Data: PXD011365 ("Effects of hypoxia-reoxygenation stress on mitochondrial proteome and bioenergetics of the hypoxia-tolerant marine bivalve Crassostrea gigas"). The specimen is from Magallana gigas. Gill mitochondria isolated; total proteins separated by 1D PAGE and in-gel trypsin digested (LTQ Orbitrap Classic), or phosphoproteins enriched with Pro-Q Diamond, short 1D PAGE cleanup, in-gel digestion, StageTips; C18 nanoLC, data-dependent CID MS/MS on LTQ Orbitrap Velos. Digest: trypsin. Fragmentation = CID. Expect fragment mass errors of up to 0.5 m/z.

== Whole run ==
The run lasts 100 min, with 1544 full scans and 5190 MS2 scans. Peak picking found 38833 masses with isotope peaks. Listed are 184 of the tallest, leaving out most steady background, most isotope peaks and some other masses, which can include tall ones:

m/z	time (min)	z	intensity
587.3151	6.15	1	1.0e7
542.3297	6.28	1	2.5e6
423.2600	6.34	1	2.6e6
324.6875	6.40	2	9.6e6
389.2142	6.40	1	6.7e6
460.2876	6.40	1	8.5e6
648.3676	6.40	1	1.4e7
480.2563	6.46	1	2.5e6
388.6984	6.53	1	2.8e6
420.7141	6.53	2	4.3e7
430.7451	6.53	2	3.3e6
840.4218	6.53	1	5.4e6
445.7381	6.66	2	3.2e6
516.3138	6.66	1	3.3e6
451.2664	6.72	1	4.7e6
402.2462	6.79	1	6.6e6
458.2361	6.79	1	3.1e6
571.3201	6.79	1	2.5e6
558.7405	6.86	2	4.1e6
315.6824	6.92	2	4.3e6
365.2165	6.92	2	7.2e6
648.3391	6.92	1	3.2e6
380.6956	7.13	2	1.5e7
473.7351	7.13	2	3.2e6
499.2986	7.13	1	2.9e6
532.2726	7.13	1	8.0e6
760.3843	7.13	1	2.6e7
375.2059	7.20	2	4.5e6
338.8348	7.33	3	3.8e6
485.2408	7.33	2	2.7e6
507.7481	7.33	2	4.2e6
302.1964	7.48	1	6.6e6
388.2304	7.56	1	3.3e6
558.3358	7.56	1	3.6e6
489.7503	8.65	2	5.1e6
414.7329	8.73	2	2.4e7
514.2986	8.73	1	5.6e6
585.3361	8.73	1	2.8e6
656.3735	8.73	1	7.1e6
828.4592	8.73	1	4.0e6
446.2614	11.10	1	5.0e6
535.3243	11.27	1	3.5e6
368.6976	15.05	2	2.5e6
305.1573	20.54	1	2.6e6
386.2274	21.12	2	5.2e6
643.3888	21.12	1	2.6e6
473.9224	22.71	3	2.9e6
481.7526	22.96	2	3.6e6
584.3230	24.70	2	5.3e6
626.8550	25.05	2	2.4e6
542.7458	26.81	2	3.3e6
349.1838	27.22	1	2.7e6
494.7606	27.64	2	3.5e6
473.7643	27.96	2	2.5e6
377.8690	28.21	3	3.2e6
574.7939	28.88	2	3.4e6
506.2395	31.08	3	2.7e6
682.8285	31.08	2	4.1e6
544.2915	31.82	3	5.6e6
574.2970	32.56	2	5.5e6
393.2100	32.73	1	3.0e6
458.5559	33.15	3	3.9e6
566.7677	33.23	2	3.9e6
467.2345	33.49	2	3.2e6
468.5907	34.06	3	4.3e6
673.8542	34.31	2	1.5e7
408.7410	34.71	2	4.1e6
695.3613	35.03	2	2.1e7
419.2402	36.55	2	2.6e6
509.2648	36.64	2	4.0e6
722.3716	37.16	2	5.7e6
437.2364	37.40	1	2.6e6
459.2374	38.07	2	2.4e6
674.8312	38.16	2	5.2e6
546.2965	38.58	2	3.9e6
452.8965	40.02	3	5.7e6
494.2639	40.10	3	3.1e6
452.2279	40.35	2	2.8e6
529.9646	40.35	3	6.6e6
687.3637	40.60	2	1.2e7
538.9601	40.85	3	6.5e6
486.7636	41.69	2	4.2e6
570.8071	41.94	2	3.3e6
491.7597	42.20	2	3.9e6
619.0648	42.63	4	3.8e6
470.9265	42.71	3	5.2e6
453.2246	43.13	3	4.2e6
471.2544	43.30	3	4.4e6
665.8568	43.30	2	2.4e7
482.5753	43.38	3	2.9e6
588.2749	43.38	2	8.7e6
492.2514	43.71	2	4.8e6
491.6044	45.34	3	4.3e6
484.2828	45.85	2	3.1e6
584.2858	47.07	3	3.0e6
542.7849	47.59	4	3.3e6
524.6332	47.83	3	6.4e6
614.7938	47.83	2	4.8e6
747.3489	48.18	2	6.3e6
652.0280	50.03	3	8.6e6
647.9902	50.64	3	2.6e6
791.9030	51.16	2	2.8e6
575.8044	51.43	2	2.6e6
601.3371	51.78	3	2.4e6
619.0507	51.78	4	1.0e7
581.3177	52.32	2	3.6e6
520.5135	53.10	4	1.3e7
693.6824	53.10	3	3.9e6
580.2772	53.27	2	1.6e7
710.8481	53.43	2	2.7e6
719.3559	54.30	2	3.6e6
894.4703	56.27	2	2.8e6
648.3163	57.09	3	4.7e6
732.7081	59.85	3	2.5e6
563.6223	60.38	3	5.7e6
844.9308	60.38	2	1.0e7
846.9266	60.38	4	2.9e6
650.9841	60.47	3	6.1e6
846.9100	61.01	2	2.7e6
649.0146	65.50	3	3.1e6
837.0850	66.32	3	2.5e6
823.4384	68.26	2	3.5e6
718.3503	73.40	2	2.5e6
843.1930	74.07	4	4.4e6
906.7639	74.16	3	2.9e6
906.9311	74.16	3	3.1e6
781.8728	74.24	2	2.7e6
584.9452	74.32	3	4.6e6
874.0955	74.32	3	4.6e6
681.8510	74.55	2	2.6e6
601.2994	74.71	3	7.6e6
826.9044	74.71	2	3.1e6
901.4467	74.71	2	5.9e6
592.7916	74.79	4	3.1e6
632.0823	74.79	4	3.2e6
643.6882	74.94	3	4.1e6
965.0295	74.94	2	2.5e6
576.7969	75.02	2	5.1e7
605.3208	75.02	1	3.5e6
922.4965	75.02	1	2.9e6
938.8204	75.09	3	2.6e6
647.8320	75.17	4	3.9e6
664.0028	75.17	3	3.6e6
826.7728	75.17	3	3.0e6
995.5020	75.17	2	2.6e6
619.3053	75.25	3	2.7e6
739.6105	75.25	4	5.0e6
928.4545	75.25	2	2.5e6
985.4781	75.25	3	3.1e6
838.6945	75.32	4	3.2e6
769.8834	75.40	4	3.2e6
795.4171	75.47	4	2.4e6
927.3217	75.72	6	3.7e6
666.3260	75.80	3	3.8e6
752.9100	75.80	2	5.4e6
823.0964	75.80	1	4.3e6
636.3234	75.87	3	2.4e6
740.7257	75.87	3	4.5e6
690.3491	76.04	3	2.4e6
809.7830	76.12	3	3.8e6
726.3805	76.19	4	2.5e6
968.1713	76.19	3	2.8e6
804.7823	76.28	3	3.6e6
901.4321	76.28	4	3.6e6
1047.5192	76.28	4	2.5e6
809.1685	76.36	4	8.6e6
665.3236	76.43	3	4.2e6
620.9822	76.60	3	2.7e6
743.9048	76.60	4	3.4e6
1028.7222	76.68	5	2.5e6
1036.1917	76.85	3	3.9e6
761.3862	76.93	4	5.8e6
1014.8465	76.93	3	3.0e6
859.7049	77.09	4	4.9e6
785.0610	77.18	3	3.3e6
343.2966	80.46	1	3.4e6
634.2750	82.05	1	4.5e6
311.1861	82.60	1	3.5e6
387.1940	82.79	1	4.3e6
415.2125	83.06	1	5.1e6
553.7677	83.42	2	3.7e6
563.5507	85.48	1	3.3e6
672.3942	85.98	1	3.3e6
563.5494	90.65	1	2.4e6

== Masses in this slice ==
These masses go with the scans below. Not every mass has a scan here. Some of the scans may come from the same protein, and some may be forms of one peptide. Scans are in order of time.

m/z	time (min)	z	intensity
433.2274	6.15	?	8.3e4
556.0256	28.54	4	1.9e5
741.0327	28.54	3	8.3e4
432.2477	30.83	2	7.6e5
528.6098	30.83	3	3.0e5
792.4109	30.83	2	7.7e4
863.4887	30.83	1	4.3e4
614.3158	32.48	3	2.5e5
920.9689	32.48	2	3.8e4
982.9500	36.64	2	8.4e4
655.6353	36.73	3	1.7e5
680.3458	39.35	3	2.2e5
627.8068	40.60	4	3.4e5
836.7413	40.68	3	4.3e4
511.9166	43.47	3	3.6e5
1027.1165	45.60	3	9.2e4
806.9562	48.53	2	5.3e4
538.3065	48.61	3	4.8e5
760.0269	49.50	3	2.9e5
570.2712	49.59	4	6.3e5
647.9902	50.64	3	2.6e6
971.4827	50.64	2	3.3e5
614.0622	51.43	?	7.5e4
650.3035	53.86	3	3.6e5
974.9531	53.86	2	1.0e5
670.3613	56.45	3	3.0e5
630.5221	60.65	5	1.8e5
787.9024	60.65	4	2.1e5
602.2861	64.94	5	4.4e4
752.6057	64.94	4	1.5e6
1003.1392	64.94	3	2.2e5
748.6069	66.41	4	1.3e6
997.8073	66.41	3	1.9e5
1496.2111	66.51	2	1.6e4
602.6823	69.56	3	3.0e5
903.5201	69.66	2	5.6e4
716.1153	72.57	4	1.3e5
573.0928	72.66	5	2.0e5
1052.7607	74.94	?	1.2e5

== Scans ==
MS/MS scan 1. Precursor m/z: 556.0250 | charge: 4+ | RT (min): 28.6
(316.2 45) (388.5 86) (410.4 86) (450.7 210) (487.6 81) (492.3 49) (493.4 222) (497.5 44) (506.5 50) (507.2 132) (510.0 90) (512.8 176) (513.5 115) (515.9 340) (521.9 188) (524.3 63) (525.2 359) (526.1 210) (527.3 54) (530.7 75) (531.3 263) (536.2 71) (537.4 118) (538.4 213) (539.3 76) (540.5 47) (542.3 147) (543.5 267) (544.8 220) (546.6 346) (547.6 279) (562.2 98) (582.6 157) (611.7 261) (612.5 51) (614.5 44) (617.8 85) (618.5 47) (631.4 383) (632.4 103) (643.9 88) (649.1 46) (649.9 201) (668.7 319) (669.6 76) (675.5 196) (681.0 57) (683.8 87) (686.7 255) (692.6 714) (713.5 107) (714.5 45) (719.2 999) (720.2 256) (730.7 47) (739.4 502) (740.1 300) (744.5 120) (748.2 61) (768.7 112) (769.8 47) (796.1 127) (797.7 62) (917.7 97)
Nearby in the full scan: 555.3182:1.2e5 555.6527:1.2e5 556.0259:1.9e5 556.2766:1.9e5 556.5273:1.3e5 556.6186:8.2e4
Proposed sequence: KKQTDTANEM[Oxidation]ADQIDQLQK
Probability: 99%
Lower-ranked matches: n/a
From: Paramyosin (CGI_10025110, K1R1B3, Magallana gigas)
Fragment annotation:
| m/z | ion |
|---|---|
| 631.4 | y5 |
| 316.2 | y5++ |
| 744.5 | y6 |
| 582.6 | b10++ |
| 617.8 | b11++ |
| 675.5 | b12++ |
| 450.7 | b12+++ |
| 739.4 | b13++ |
| 796.1 | b14++ |
| 917.7 | b16++ |
| 632.4 | y5 isotope |

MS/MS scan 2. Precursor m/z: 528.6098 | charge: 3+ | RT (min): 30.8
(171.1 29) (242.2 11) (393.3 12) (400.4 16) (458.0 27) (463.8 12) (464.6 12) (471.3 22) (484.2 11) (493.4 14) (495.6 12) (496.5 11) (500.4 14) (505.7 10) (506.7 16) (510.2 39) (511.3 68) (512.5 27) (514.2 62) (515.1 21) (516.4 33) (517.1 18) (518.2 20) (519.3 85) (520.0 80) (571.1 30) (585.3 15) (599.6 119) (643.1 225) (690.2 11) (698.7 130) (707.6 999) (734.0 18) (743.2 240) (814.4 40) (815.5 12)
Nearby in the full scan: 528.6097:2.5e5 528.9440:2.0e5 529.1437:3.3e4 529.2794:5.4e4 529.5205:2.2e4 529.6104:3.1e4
Proposed sequence: VAESGILENNPERR
Probability: 99%
Lower-ranked matches: n/a
From: LIM domain and actin-binding protein 1 (CGI_10012729, K1QT91, Magallana gigas)
Fragment annotation:
| m/z | ion |
|---|---|
| 458.0 | y7++ |
| 571.1 | y9++ |
| 599.6 | y10++ |
| 643.1 | y11++ |
| 707.6 | y12++ |
| 743.2 | y13++ |
| 171.1 | b2 |
| 698.7 | y12-H2O++ or y12-NH3++ |

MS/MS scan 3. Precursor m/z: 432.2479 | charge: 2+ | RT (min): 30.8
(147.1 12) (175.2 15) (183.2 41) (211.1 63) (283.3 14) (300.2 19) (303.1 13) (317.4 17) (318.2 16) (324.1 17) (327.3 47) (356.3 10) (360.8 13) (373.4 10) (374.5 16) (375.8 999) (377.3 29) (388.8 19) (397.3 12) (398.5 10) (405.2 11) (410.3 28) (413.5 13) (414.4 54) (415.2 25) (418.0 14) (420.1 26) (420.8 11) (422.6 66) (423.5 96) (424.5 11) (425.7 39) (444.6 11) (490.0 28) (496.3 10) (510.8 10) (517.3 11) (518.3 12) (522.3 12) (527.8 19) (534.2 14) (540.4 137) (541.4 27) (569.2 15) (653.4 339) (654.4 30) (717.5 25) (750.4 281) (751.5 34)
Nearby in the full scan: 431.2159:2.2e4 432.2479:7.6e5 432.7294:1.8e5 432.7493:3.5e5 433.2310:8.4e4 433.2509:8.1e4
Proposed sequence: LPIYTEK
Probability: 85%
Lower-ranked matches: n/a
From: Myosin-11 (CGI_10005788, K1QDH9, Magallana gigas)
Fragment annotation:
| m/z | ion |
|---|---|
| 377.3 | y3 |
| 540.4 | y4 |
| 653.4 | y5 |
| 327.3 | y5++ |
| 750.4 | y6 |
| 375.8 | y6++ |
| 211.1 | b2 |
| 717.5 | b6 |
| 183.2 | a2 |
| 423.5 | precursor-H2O++ |
| 541.4 | y4 isotope |
| 654.4 | y5 isotope |
| 751.5 | y6 isotope |

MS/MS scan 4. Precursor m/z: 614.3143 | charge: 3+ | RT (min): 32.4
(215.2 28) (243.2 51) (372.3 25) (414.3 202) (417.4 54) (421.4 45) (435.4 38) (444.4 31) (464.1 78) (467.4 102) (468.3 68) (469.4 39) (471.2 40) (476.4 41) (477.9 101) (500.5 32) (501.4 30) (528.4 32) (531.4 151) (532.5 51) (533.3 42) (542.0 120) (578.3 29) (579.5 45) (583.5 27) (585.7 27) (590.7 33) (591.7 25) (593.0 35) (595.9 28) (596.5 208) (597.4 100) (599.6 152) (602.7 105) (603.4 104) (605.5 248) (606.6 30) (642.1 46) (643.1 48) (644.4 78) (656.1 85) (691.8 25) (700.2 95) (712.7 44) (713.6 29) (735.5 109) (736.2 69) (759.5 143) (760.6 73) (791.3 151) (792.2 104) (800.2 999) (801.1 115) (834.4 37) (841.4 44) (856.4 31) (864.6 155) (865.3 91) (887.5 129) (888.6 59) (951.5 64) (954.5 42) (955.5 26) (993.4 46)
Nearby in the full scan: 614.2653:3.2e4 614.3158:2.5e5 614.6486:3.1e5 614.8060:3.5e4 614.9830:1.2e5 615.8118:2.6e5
Proposed sequence: IEEANRQIQDLNNQR
Probability: 99%
Lower-ranked matches: n/a
From: Paramyosin (CGI_10025110, K1R1B3, Magallana gigas)
Fragment annotation:
| m/z | ion |
|---|---|
| 417.4 | y3 |
| 531.4 | y4 |
| 644.4 | y5 |
| 759.5 | y6 |
| 887.5 | y7 |
| 444.4 | y7++ |
| 643.1 | y10++ |
| 700.2 | y11++ |
| 735.5 | y12++ |
| 800.2 | y13++ |
| 864.6 | y14++ |
| 243.2 | b2 |
| 372.3 | b3 |
| 841.4 | b7 |
| 421.4 | b7++ |
| 954.5 | b8 |
| 477.9 | b8++ |
| 542.0 | b9++ |
| 599.6 | b10++ |
| 656.1 | b11++ |
| 215.2 | a2 |
| 532.5 | y4 isotope |
| 760.6 | y6 isotope |
| 888.6 | y7 isotope |
| 955.5 | b8 isotope |

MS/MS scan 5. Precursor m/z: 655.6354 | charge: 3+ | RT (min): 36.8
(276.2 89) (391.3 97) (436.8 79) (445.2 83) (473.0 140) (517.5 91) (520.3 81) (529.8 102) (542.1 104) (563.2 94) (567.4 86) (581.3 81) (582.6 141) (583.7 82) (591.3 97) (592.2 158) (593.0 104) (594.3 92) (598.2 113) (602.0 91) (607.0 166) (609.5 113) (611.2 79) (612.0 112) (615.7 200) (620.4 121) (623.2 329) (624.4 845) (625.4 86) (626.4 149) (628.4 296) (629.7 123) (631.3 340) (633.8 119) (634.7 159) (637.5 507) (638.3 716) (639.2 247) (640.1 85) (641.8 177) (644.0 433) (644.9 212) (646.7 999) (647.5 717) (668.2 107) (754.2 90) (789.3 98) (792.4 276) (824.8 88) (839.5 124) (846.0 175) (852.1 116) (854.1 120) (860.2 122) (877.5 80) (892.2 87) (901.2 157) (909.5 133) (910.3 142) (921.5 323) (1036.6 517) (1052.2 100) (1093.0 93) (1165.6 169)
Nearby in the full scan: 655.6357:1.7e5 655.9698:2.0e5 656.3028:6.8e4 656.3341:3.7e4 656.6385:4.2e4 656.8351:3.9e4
Proposed sequence: QTDTANEM[Oxidation]ADQIDQLQK
Probability: 90%
Lower-ranked matches: n/a
From: Paramyosin (CGI_10025110, K1R1B3, Magallana gigas)
Fragment annotation:
| m/z | ion |
|---|---|
| 436.8 | y7++ |
| 529.8 | y9++ |
| 611.2 | b11++ |
| 789.3 | b14++ |
| 846.0 | b15++ |
| 631.3 | y5 or b6 |
| 668.2 | y11++ or b12++ |

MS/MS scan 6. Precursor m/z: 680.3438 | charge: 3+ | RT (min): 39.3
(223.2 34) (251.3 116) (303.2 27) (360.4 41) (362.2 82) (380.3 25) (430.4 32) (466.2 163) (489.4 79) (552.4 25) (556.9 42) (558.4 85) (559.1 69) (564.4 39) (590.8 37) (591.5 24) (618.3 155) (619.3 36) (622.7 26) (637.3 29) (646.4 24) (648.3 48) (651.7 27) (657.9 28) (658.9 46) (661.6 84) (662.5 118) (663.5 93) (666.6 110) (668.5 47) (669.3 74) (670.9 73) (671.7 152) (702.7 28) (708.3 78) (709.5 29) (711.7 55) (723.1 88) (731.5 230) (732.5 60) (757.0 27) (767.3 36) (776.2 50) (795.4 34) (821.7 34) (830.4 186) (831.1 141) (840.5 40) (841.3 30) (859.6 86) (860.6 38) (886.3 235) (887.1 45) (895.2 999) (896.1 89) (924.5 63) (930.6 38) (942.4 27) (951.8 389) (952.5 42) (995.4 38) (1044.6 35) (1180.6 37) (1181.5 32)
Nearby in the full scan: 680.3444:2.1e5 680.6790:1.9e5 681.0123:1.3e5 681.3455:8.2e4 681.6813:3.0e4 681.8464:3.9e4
Proposed sequence: HLESQLSEANAKIEEANR
Probability: 99%
Lower-ranked matches: n/a
From: Paramyosin (CGI_10025110, K1R1B3, Magallana gigas)
Fragment annotation:
| m/z | ion |
|---|---|
| 618.3 | y5 |
| 731.5 | y6 |
| 859.6 | y7 |
| 930.6 | y8 |
| 1044.6 | y9 |
| 558.4 | y10++ |
| 666.6 | y12++ |
| 723.1 | y13++ |
| 830.4 | y15++ |
| 895.2 | y16++ |
| 951.8 | y17++ |
| 251.3 | b2 |
| 380.3 | b3 |
| 708.3 | b6 |
| 795.4 | b7 |
| 924.5 | b8 |
| 1180.6 | b11 |
| 590.8 | b11++ |
| 711.7 | b13++ |
| 776.2 | b14++ |
| 840.5 | b15++ |
| 362.2 | b3-H2O |
| 223.2 | a2 |
| 619.3 | y5 isotope |
| 709.5 | b6 isotope |
| 732.5 | y6 isotope |
| 860.6 | y7 isotope |
| 1181.5 | b11 isotope |

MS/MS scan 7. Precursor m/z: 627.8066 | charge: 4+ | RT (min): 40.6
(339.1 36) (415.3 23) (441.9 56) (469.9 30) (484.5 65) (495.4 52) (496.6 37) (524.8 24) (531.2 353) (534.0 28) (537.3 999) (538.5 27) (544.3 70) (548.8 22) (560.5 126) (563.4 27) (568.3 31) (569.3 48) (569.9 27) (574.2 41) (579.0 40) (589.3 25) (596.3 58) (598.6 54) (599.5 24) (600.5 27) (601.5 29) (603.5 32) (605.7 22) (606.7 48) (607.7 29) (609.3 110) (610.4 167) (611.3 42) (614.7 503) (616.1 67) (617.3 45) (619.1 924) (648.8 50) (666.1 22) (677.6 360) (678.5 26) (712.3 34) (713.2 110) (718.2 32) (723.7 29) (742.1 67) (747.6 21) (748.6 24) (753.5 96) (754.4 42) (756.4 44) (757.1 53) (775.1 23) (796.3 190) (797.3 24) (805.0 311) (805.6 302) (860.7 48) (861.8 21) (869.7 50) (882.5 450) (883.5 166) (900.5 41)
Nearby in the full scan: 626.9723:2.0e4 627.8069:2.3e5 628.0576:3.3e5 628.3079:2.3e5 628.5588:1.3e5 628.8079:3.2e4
Proposed sequence: EGVAREEEPSAGTVEFPERGYAK
Probability: 99%
Lower-ranked matches: n/a
From: LIM domain and actin-binding protein 1 (CGI_10012729, K1QT91, Magallana gigas)
Fragment annotation:
| m/z | ion |
|---|---|
| 677.6 | y12++ |
| 713.2 | y13++ |
| 805.0 | y15++ |
| 537.3 | y15+++ |
| 900.5 | b8 |
| 753.5 | b7-H2O |
| 882.5 | b8-H2O |
| 796.3 | y15-H2O++ or y15-NH3++ |
| 754.4 | b7-H2O isotope |
| 883.5 | b8-H2O isotope |

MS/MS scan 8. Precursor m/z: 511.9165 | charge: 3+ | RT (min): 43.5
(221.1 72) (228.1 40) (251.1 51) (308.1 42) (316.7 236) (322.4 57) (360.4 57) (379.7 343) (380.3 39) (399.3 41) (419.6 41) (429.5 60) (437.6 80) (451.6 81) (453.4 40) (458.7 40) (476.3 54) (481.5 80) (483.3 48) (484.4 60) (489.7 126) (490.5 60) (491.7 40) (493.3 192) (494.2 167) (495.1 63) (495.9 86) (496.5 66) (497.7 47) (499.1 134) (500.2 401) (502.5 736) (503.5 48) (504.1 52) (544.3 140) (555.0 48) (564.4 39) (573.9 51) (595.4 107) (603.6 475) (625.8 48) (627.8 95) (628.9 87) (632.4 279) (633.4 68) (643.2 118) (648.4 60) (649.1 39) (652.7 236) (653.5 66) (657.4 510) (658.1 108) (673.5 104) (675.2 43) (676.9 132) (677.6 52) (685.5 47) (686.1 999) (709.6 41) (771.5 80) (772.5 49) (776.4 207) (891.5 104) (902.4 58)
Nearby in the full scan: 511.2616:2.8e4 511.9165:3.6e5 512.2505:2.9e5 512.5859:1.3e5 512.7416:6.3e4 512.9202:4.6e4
Proposed sequence: none found

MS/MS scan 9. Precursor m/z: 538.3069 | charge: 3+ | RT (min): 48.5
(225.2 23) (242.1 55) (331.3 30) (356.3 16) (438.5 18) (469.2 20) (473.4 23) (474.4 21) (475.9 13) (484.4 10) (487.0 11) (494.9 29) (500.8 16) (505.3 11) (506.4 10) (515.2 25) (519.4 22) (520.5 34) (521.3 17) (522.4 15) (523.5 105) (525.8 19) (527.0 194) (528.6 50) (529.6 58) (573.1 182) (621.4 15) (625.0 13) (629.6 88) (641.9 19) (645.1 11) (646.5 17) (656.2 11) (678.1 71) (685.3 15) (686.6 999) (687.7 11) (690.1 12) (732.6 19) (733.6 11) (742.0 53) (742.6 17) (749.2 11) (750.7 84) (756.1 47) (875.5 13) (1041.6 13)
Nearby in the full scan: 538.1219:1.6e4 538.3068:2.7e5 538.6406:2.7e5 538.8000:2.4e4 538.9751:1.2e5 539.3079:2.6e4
Proposed sequence: LQNLVRENLSDIAK
Probability: 99%
Lower-ranked matches: n/a
From: methylmalonate-semialdehyde dehydrogenase (CoA acylating) (CGI_10016140, K1R252, Magallana gigas)
Fragment annotation:
| m/z | ion |
|---|---|
| 331.3 | y3 |
| 523.5 | y9++ |
| 573.1 | y10++ |
| 629.6 | y11++ |
| 686.6 | y12++ |
| 750.7 | y13++ |
| 242.1 | b2 |
| 515.2 | y5-H2O |

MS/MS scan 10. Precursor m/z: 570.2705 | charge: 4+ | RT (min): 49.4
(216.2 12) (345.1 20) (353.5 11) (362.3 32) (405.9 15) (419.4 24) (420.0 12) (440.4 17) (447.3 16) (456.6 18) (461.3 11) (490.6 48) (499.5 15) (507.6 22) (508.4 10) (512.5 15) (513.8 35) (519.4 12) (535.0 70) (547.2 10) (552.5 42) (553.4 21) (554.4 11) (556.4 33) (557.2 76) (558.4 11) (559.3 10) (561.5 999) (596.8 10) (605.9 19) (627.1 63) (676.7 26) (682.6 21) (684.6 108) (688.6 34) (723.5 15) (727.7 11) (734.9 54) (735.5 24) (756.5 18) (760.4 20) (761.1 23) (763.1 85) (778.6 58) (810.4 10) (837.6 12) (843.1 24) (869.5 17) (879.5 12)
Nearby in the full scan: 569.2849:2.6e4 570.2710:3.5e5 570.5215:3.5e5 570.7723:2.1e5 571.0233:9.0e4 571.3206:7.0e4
Proposed sequence: SKYSQESTDLAAQLEDAEHR
Probability: 99%
Lower-ranked matches: n/a
From: Paramyosin (CGI_10025110, K1R1B3, Magallana gigas)
Fragment annotation:
| m/z | ion |
|---|---|
| 535.0 | y9++ |
| 684.6 | y12++ |
| 734.9 | y13++ |
| 778.6 | y14++ |
| 843.1 | y15++ |
| 561.5 | b10-H2O++ or y10-H2O++ |

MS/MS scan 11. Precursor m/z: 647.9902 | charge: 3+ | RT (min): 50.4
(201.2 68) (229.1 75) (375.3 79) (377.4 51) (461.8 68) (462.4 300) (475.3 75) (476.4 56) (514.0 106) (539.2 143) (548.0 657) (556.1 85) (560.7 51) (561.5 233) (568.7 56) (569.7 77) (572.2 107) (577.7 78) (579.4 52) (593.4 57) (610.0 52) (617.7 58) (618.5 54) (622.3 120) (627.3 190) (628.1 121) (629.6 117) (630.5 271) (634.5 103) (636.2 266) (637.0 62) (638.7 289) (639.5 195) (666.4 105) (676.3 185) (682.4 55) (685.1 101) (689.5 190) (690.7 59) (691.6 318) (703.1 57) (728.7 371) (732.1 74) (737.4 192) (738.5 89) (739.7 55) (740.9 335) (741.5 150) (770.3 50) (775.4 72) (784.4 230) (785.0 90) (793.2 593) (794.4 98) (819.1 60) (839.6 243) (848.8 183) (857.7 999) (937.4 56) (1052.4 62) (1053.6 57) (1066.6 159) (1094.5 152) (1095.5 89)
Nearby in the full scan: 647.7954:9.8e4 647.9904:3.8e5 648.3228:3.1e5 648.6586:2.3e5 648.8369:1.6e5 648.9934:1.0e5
Proposed sequence: DLEESTLQHEAQVSSLR
Probability: 99%
Lower-ranked matches: n/a
From: Paramyosin (CGI_10025110, K1R1B3, Magallana gigas)
Fragment annotation:
| m/z | ion |
|---|---|
| 375.3 | y3 |
| 462.4 | y4 |
| 561.5 | y5 |
| 689.5 | y6 |
| 514.0 | y9++ |
| 634.5 | y11++ |
| 685.1 | y12++ |
| 728.7 | y13++ |
| 793.2 | y14++ |
| 857.7 | y15++ |
| 572.2 | y15+++ |
| 229.1 | b2 |
| 627.3 | b11++ |
| 691.6 | b12++ |
| 740.9 | b13++ |
| 848.8 | y15-H2O++ |
| 682.4 | b12-H2O++ |
| 732.1 | b13-H2O++ |
| 819.1 | b15-H2O++ |
| 201.2 | a2 |
| 690.7 | y6 isotope |

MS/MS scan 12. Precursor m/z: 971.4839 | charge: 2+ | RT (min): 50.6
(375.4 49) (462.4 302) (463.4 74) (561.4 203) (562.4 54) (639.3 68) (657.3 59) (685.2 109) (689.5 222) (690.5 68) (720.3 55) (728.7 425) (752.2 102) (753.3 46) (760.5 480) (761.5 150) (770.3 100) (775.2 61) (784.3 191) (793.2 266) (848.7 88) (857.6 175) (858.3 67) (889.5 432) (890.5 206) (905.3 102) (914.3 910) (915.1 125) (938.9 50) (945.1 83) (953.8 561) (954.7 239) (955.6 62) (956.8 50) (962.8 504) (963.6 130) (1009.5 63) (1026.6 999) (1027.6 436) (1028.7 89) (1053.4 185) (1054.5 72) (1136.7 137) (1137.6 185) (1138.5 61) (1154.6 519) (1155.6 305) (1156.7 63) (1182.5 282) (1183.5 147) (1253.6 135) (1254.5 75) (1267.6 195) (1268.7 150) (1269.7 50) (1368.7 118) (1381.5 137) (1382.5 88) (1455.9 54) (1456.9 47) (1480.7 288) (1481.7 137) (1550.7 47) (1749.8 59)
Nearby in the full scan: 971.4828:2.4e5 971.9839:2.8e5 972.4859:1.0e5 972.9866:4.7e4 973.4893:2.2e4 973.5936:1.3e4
Same neutral mass as scan 11, at another charge and at about the same time. Recurring here: scan 11's y3, y4, y5, y6, y12++, y13++, y14++ and y15++.
Proposed sequence: DLEESTLQHEAQVSSLR
Probability: 99%
Lower-ranked matches: n/a
From: Paramyosin (CGI_10025110, K1R1B3, Magallana gigas)
Fragment annotation:
| m/z | ion |
|---|---|
| 375.4 | y3 |
| 462.4 | y4 |
| 561.4 | y5 |
| 689.5 | y6 |
| 760.5 | y7 |
| 889.5 | y8 |
| 1026.6 | y9 |
| 1154.6 | y10 |
| 1267.6 | y11 |
| 1368.7 | y12 |
| 685.2 | y12++ |
| 1455.9 | y13 |
| 728.7 | y13++ |
| 793.2 | y14++ |
| 857.6 | y15++ |
| 914.3 | y16++ |
| 1053.4 | b9 |
| 1182.5 | b10 |
| 1253.6 | b11 |
| 1381.5 | b12 |
| 1480.7 | b13 |
| 1009.5 | y9-NH3 |
| 1136.7 | y10-H2O |
| 1137.6 | y10-NH3 |
| 848.7 | y15-H2O++ |
| 905.3 | y16-H2O++ |
| 657.3 | b6-H2O |
| 770.3 | b7-H2O |
| 1550.7 | b14-NH3 |
| 1749.8 | b16-H2O |
| 962.8 | precursor-H2O++ |
| 463.4 | y4 isotope |
| 562.4 | y5 isotope |
| 690.5 | y6 isotope |
| 761.5 | y7 isotope |
| 890.5 | y8 isotope |
| 1027.6 | y9 isotope |
| 1054.5 | b9 isotope |
| 1138.5 | y10-NH3 isotope |
| 1155.6 | y10 isotope |
| 1183.5 | b10 isotope |
| 1254.5 | b11 isotope |
| 1268.7 | y11 isotope |
| 1382.5 | b12 isotope |
| 1456.9 | y13 isotope |
| 1481.7 | b13 isotope |

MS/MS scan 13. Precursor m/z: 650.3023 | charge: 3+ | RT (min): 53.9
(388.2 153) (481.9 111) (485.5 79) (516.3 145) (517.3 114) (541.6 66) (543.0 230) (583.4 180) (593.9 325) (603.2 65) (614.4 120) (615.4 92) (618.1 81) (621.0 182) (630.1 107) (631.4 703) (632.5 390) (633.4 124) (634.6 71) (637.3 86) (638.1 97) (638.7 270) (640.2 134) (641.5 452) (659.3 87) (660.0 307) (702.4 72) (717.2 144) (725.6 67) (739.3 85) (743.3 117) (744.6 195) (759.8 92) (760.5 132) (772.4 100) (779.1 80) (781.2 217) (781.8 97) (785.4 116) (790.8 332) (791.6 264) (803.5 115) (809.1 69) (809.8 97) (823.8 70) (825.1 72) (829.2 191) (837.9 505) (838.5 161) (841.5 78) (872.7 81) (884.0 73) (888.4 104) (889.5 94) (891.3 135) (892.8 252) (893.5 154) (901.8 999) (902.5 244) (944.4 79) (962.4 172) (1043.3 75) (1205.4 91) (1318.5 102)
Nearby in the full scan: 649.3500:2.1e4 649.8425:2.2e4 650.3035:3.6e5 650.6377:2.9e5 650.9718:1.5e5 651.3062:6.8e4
Compared with scan 1, this peptide measures about 272.19 Da lighter. The peaks in common include that scan's y5. Moved by the same mass, divided by the ion's charge: that scan's b11++ to 481.9 (b9++ here), b16++ to 781.2 (b14++ here).
Proposed sequence: QTDTANEMADQIDQLQK
Probability: 99%
Lower-ranked matches: n/a
From: Paramyosin (CGI_10025110, K1R1B3, Magallana gigas)
Fragment annotation:
| m/z | ion |
|---|---|
| 388.2 | y3 |
| 516.3 | y4 |
| 631.4 | y5 |
| 891.3 | b8 |
| 962.4 | b9 |
| 481.9 | b9++ |
| 1205.4 | b11 |
| 1318.5 | b12 |
| 781.2 | b14++ |
| 837.9 | b15++ |
| 901.8 | b16++ |
| 944.4 | b9-H2O |
| 772.4 | b14-H2O++ |
| 660.0 | y11++ or b12++ |
| 717.2 | b13++ or y12++ |
| 743.3 | y13-H2O++ or b7-NH3 |

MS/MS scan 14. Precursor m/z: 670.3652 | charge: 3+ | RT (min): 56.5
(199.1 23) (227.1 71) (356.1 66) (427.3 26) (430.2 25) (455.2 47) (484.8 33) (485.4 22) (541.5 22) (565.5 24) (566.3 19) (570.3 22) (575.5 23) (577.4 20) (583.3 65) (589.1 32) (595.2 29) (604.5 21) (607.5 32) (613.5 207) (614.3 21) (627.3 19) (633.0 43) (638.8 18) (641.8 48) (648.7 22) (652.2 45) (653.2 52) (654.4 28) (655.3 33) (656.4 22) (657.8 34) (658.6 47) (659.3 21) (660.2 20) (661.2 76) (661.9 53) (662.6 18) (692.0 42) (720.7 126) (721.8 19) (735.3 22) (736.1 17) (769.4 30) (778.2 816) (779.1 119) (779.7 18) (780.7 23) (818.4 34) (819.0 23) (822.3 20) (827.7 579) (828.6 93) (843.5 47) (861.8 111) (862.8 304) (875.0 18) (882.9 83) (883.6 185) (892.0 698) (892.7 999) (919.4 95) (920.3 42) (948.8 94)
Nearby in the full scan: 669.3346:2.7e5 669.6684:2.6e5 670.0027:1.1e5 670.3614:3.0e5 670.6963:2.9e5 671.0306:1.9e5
Proposed sequence: unidentified

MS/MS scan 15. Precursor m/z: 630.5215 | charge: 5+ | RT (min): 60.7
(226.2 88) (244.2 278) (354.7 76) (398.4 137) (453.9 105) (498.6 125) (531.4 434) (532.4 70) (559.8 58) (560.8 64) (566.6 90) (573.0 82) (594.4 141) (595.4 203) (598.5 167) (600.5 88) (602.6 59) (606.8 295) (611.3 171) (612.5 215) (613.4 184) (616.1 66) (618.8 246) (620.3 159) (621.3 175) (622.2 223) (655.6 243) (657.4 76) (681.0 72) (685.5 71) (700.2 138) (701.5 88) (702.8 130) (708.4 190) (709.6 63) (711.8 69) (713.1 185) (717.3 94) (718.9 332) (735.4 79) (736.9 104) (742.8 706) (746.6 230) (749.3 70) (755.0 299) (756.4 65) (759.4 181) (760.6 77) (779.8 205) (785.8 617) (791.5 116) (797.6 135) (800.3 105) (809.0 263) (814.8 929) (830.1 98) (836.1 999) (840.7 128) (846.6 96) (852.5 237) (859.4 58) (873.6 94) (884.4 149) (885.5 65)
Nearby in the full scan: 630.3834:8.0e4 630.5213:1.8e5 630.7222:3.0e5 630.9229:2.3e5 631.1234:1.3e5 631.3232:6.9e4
Compared with scan 4, this peptide measures about 1307.65 Da heavier. The peaks in common include that scan's y4, y6, y12++ and y13++.
Proposed sequence: HLESQLSEANAKIEEANRQIQDLNNQR
Probability: 99%
Lower-ranked matches: n/a
From: Paramyosin (CGI_10025110, K1R1B3, Magallana gigas)
Fragment annotation:
| m/z | ion |
|---|---|
| 531.4 | y4 |
| 759.4 | y6 |
| 735.4 | y12++ |
| 800.3 | y13++ |
| 681.0 | y17+++ |
| 718.9 | y18+++ |
| 742.8 | y19+++ |
| 785.8 | y20+++ |
| 814.8 | y21+++ |
| 595.4 | b5 |
| 708.4 | b6 |
| 354.7 | b6++ |
| 398.4 | b7++ |
| 498.6 | b9++ |
| 840.7 | b15++ |
| 836.1 | b22+++ |
| 532.4 | y4 isotope |
| 709.6 | b6 isotope |
| 760.6 | y6 isotope |

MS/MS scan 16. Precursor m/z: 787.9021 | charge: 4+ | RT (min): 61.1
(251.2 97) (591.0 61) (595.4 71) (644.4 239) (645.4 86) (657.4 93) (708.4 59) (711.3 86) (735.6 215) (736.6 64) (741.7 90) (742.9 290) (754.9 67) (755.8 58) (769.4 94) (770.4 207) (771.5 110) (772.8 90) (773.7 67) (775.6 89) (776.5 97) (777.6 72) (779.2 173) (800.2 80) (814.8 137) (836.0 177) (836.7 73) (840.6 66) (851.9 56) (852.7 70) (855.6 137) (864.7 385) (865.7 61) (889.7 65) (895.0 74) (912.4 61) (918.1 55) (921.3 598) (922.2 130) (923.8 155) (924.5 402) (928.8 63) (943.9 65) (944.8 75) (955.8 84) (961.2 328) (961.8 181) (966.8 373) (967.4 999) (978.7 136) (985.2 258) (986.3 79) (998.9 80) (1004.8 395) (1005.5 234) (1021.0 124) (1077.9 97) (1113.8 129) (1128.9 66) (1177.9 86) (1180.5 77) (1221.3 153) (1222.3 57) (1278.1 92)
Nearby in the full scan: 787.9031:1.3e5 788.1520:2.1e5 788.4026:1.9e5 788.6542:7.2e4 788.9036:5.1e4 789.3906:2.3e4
Same neutral mass as scan 15, at another charge and at about the same time. Shared peaks include that scan's b5, b6, b15++, b22+++, y12++, y13++ and y21+++.
Proposed sequence: HLESQLSEANAKIEEANRQIQDLNNQR
Probability: 99%
Lower-ranked matches: n/a
From: Paramyosin (CGI_10025110, K1R1B3, Magallana gigas)
Fragment annotation:
| m/z | ion |
|---|---|
| 644.4 | y5 |
| 735.6 | y12++ |
| 800.2 | y13++ |
| 864.7 | y14++ |
| 921.3 | y15++ |
| 985.2 | y16++ |
| 1021.0 | y17++ |
| 1077.9 | y18++ |
| 1177.9 | y20++ |
| 1221.3 | y21++ |
| 814.8 | y21+++ |
| 1278.1 | y22++ |
| 895.0 | y23+++ |
| 966.8 | y25+++ |
| 1004.8 | y26+++ |
| 251.2 | b2 |
| 595.4 | b5 |
| 708.4 | b6 |
| 924.5 | b8 |
| 1180.5 | b11 |
| 591.0 | b11++ |
| 840.6 | b15++ |
| 836.0 | b22+++ |
| 855.6 | y14-H2O++ |
| 711.3 | b13++ or b19-H2O+++ |
| 923.8 | y24+++ or b17-H2O++ |
| 645.4 | y5 isotope |

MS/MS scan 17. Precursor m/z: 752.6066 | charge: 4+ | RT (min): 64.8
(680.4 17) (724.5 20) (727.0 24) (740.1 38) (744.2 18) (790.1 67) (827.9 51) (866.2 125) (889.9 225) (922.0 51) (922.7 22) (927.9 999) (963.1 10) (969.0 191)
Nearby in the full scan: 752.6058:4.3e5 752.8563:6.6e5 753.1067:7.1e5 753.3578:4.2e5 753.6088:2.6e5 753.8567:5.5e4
Proposed sequence: NLNADIDTLREQLEEEQESKSDM[Oxidation]QR
Probability: 60%
Lower-ranked matches: n/a
From: Paramyosin (CGI_10025110, K1R1B3, Magallana gigas), if the peptide is right
Fragment annotation:
| m/z | ion |
|---|---|
| 866.2 | y21+++ |
| 889.9 | y22+++ |
| 927.9 | y23+++ |
| 740.1 | b13-H2O++ |

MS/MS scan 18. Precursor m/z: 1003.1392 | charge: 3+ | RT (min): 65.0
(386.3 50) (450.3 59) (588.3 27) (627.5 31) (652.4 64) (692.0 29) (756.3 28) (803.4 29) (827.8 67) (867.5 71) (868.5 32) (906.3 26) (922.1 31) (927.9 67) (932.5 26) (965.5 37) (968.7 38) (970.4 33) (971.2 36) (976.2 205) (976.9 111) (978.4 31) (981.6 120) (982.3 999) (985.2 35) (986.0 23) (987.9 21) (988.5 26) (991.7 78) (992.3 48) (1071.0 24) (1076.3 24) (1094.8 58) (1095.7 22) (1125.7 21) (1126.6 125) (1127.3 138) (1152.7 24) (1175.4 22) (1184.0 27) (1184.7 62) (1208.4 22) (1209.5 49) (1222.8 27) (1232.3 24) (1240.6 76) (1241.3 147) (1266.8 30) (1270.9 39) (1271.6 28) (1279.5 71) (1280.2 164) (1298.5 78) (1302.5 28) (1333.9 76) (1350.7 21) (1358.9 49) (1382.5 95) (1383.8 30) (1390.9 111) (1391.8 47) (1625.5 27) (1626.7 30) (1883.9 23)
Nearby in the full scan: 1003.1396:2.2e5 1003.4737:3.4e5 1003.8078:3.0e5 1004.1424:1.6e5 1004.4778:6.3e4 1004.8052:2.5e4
Proposed sequence: NLNADIDTLREQLEEEQESKSDM[Oxidation]QR
Probability: 99%
Lower-ranked matches: n/a
From: Paramyosin (CGI_10025110, K1R1B3, Magallana gigas)
Fragment annotation:
| m/z | ion |
|---|---|
| 450.3 | y3 |
| 652.4 | y5 |
| 867.5 | y7 |
| 1382.5 | y11 |
| 692.0 | y11++ |
| 1076.3 | y17++ |
| 1184.0 | y19++ |
| 1390.9 | y23++ |
| 970.4 | b9 |
| 1383.8 | b12 |
| 1883.9 | b16 |
| 1071.0 | b18++ |
| 978.4 | y8-H2O |
| 932.5 | y15-H2O++ |
| 1126.6 | b10 or y18++ |
| 868.5 | y7 isotope |

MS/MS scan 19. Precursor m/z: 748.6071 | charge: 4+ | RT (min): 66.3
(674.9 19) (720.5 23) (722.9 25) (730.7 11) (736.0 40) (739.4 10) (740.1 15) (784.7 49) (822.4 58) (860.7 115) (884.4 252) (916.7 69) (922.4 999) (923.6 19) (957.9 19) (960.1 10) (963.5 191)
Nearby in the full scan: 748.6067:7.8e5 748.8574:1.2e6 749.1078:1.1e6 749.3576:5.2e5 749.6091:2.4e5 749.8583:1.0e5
Proposed sequence: NLNADIDTLREQLEEEQESKSDMQR
Probability: 90%
Lower-ranked matches: n/a
From: Paramyosin (CGI_10025110, K1R1B3, Magallana gigas)
Fragment annotation:
| m/z | ion |
|---|---|
| 784.7 | y19+++ |
| 822.4 | y20+++ |
| 860.7 | y21+++ |
| 884.4 | y22+++ |
| 922.4 | y23+++ |
| 963.5 | y8-NH3 |

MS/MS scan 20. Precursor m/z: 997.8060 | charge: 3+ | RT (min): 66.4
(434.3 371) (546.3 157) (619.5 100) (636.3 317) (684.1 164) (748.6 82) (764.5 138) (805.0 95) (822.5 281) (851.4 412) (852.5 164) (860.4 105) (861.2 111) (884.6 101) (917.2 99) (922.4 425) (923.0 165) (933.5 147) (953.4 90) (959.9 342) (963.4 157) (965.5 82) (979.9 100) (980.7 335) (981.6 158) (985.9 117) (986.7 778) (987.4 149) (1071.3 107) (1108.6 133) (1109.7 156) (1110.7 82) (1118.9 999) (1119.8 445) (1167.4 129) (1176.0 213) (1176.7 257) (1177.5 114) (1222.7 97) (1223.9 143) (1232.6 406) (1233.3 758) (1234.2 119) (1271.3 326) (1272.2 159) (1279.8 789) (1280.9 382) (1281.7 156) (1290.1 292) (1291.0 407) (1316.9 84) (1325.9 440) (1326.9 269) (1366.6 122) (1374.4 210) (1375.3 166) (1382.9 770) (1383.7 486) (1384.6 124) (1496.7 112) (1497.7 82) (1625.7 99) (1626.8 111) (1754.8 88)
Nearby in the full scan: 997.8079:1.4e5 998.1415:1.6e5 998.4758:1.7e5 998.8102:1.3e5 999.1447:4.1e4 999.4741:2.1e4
Relative to scan 18, this peptide measures about 16.00 Da lighter. The peaks in common include that scan's b18++. Moved by the same mass, divided by the ion's charge: that scan's y3 to 434.3, y5 to 636.3, y7 to 851.4, y11 to 1366.6, y19++ to 1176.0.
Proposed sequence: NLNADIDTLREQLEEEQESKSDMQR
Probability: 99%
Lower-ranked matches: n/a
From: Paramyosin (CGI_10025110, K1R1B3, Magallana gigas)
Fragment annotation:
| m/z | ion |
|---|---|
| 434.3 | y3 |
| 636.3 | y5 |
| 764.5 | y6 |
| 851.4 | y7 |
| 980.7 | y8 |
| 1108.6 | y9 |
| 1366.6 | y11 |
| 748.6 | y12++ |
| 1118.9 | y18++ |
| 1176.0 | y19++ |
| 1232.6 | y20++ |
| 822.5 | y20+++ |
| 1290.1 | y21++ |
| 1325.9 | y22++ |
| 1382.9 | y23++ |
| 922.4 | y23+++ |
| 959.9 | y24+++ |
| 1625.7 | b14 |
| 1754.8 | b15 |
| 1071.3 | b18++ |
| 1279.8 | b22++ |
| 963.4 | y8-NH3 |
| 1316.9 | y22-H2O++ |
| 619.5 | y10++ or b11-H2O++ |
| 684.1 | y11++ or b12-NH3++ |
| 933.5 | y15++ or b16-H2O++ |
| 1109.7 | y18-H2O++ or b10-NH3 |
| 852.5 | y7 isotope |
| 981.6 | y8 isotope |
| 1626.8 | b14 isotope |

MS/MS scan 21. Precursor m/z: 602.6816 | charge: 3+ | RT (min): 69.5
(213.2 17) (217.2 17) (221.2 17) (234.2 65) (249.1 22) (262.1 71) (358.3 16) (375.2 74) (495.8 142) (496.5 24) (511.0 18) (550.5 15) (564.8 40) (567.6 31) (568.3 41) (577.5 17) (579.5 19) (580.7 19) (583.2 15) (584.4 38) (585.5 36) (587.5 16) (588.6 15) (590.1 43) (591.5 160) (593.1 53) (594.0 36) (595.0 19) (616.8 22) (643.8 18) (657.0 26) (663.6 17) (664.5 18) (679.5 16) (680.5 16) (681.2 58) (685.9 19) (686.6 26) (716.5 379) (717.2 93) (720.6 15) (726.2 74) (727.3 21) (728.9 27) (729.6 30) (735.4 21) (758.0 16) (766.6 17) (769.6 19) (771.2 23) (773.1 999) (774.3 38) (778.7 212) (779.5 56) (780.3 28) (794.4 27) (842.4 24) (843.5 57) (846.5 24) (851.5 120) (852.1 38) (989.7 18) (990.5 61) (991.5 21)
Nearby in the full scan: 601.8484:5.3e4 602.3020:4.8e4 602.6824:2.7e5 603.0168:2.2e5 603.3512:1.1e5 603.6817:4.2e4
Proposed sequence: NFLAQVIILNHPGEIK
Probability: 99%
Lower-ranked matches: n/a
From: Elongation factor 1-alpha (EF1-alpha, Q75W48, Magallana gigas)
Fragment annotation:
| m/z | ion |
|---|---|
| 794.4 | y7 |
| 567.6 | y10++ |
| 616.8 | y11++ |
| 716.5 | y13++ |
| 773.1 | y14++ |
| 846.5 | y15++ |
| 262.1 | b2 |
| 375.2 | b3 |
| 234.2 | a2 |

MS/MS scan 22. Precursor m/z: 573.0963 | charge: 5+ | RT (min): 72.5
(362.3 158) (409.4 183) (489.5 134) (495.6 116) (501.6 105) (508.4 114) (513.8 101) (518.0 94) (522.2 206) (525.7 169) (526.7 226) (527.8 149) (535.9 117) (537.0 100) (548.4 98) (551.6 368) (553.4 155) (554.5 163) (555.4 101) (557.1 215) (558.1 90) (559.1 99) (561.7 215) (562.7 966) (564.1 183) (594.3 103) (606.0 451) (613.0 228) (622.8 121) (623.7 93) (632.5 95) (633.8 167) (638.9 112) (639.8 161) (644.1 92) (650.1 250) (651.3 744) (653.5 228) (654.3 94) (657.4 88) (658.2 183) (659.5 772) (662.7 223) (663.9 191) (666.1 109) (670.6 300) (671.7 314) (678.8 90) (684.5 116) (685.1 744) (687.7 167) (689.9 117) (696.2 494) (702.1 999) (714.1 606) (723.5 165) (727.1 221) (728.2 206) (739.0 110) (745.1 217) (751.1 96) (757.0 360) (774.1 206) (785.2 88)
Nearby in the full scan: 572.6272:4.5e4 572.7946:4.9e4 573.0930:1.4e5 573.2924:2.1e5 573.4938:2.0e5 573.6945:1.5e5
Proposed sequence: SKYSQESTDLAAQLEDAEHRIGALTK
Probability: 75%
Lower-ranked matches: n/a
From: Paramyosin (CGI_10025110, K1R1B3, Magallana gigas), if the peptide is right
Fragment annotation:
| m/z | ion |
|---|---|
| 727.1 | y13++ |
| 551.6 | y15+++ |
| 651.3 | y18+++ |
| 685.1 | y19+++ |
| 714.1 | y20+++ |
| 757.0 | y21+++ |
| 594.3 | b5 |
| 723.5 | b6 |
| 702.1 | b19+++ |
| 606.0 | b11++ or y11++ |

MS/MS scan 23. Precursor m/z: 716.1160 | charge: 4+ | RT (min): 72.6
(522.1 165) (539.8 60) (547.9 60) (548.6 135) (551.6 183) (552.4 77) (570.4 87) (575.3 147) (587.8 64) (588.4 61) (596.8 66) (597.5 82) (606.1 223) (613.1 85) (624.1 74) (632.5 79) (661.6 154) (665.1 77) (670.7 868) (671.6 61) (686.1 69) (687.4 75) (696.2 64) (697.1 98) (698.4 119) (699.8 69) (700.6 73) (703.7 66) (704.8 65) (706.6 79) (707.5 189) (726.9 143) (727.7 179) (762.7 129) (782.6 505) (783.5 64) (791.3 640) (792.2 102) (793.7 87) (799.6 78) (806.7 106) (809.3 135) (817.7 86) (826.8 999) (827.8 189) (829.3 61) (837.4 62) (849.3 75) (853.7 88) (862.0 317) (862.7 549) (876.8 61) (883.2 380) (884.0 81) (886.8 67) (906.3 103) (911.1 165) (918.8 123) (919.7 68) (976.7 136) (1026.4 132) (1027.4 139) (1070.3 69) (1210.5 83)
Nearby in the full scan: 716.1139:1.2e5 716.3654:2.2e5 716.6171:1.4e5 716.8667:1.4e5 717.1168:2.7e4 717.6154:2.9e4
Proposed sequence: SKYSQESTDLAAQLEDAEHRIGALTK
Probability: 99%
Lower-ranked matches: n/a
From: Paramyosin (CGI_10025110, K1R1B3, Magallana gigas)
Fragment annotation:
| m/z | ion |
|---|---|
| 548.6 | y10++ |
| 670.7 | y12++ |
| 726.9 | y13++ |
| 791.3 | y14++ |
| 551.6 | y15+++ |
| 862.0 | y16++ |
| 918.8 | y17++ |
| 1070.3 | y20++ |
| 1026.4 | b9 |
| 570.4 | b10++ |
| 606.1 | b11++ or y11++ |
| 826.8 | y15++ or b15++ |
| 1210.5 | b11 or y11 |

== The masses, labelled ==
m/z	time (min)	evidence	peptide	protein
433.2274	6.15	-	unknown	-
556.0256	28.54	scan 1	KKQTDTANEM[Oxidation]ADQIDQLQK	Paramyosin (K1R1B3)
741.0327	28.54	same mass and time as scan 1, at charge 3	KKQTDTANEM[Oxidation]ADQIDQLQK	Paramyosin (K1R1B3)
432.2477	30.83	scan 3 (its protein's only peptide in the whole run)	LPIYTEK	Myosin-11 (K1QDH9) (rests on one peptide)
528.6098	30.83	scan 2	VAESGILENNPERR	LIM domain and actin-binding protein 1 (K1QT91)
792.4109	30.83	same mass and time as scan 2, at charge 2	VAESGILENNPERR	LIM domain and actin-binding protein 1 (K1QT91)
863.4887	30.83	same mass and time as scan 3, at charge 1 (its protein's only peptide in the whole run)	LPIYTEK	Myosin-11 (K1QDH9) (rests on one peptide)
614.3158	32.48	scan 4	IEEANRQIQDLNNQR	Paramyosin (K1R1B3)
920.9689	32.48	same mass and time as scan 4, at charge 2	IEEANRQIQDLNNQR	Paramyosin (K1R1B3)
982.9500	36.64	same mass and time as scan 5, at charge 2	QTDTANEM[Oxidation]ADQIDQLQK	Paramyosin (K1R1B3)
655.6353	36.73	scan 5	QTDTANEM[Oxidation]ADQIDQLQK	Paramyosin (K1R1B3)
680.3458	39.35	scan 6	HLESQLSEANAKIEEANR	Paramyosin (K1R1B3)
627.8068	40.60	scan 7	EGVAREEEPSAGTVEFPERGYAK	LIM domain and actin-binding protein 1 (K1QT91)
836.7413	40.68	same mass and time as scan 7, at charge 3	EGVAREEEPSAGTVEFPERGYAK	LIM domain and actin-binding protein 1 (K1QT91)
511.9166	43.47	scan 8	unknown	-
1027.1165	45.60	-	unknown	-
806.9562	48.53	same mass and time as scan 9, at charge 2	LQNLVRENLSDIAK	methylmalonate-semialdehyde dehydrogenase (CoA acylating) (K1R252)
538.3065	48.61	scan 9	LQNLVRENLSDIAK	methylmalonate-semialdehyde dehydrogenase (CoA acylating) (K1R252)
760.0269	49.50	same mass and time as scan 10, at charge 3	SKYSQESTDLAAQLEDAEHR	Paramyosin (K1R1B3)
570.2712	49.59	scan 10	SKYSQESTDLAAQLEDAEHR	Paramyosin (K1R1B3)
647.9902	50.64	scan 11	DLEESTLQHEAQVSSLR	Paramyosin (K1R1B3)
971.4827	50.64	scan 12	DLEESTLQHEAQVSSLR	Paramyosin (K1R1B3)
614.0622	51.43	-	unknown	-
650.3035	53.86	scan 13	QTDTANEMADQIDQLQK	Paramyosin (K1R1B3)
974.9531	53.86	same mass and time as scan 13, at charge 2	QTDTANEMADQIDQLQK	Paramyosin (K1R1B3)
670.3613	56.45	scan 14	unknown	-
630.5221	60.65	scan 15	HLESQLSEANAKIEEANRQIQDLNNQR	Paramyosin (K1R1B3)
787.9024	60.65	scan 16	HLESQLSEANAKIEEANRQIQDLNNQR	Paramyosin (K1R1B3)
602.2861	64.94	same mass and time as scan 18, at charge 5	NLNADIDTLREQLEEEQESKSDM[Oxidation]QR	Paramyosin (K1R1B3)
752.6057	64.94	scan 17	NLNADIDTLREQLEEEQESKSDM[Oxidation]QR (uncertain)	Paramyosin (K1R1B3), if the peptide is right
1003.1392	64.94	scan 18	NLNADIDTLREQLEEEQESKSDM[Oxidation]QR	Paramyosin (K1R1B3)
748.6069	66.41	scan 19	NLNADIDTLREQLEEEQESKSDMQR	Paramyosin (K1R1B3)
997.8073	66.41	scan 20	NLNADIDTLREQLEEEQESKSDMQR	Paramyosin (K1R1B3)
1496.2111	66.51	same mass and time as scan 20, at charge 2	NLNADIDTLREQLEEEQESKSDMQR	Paramyosin (K1R1B3)
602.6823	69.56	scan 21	NFLAQVIILNHPGEIK	EF1-alpha
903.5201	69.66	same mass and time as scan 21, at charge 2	NFLAQVIILNHPGEIK	EF1-alpha
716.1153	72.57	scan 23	SKYSQESTDLAAQLEDAEHRIGALTK	Paramyosin (K1R1B3)
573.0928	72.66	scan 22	SKYSQESTDLAAQLEDAEHRIGALTK (uncertain)	Paramyosin (K1R1B3), if the peptide is right
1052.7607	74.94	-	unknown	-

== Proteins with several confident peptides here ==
- Scans 1, 4, 5, 6, 10, 11, 12, 13, 15, 16, 18, 19, 20 and 23: 9 peptides of Paramyosin (CGI_10025110, K1R1B3, Magallana gigas). These scans cover residues 194-229, 268-320 and 352-376 of its 712 residues. Scans 17 and 22 may belong here too.
- Scans 2 and 7: 2 peptides of LIM domain and actin-binding protein 1 (CGI_10012729, K1QT91, Magallana gigas). These scans cover residues 1026-1062 of its 1387 residues.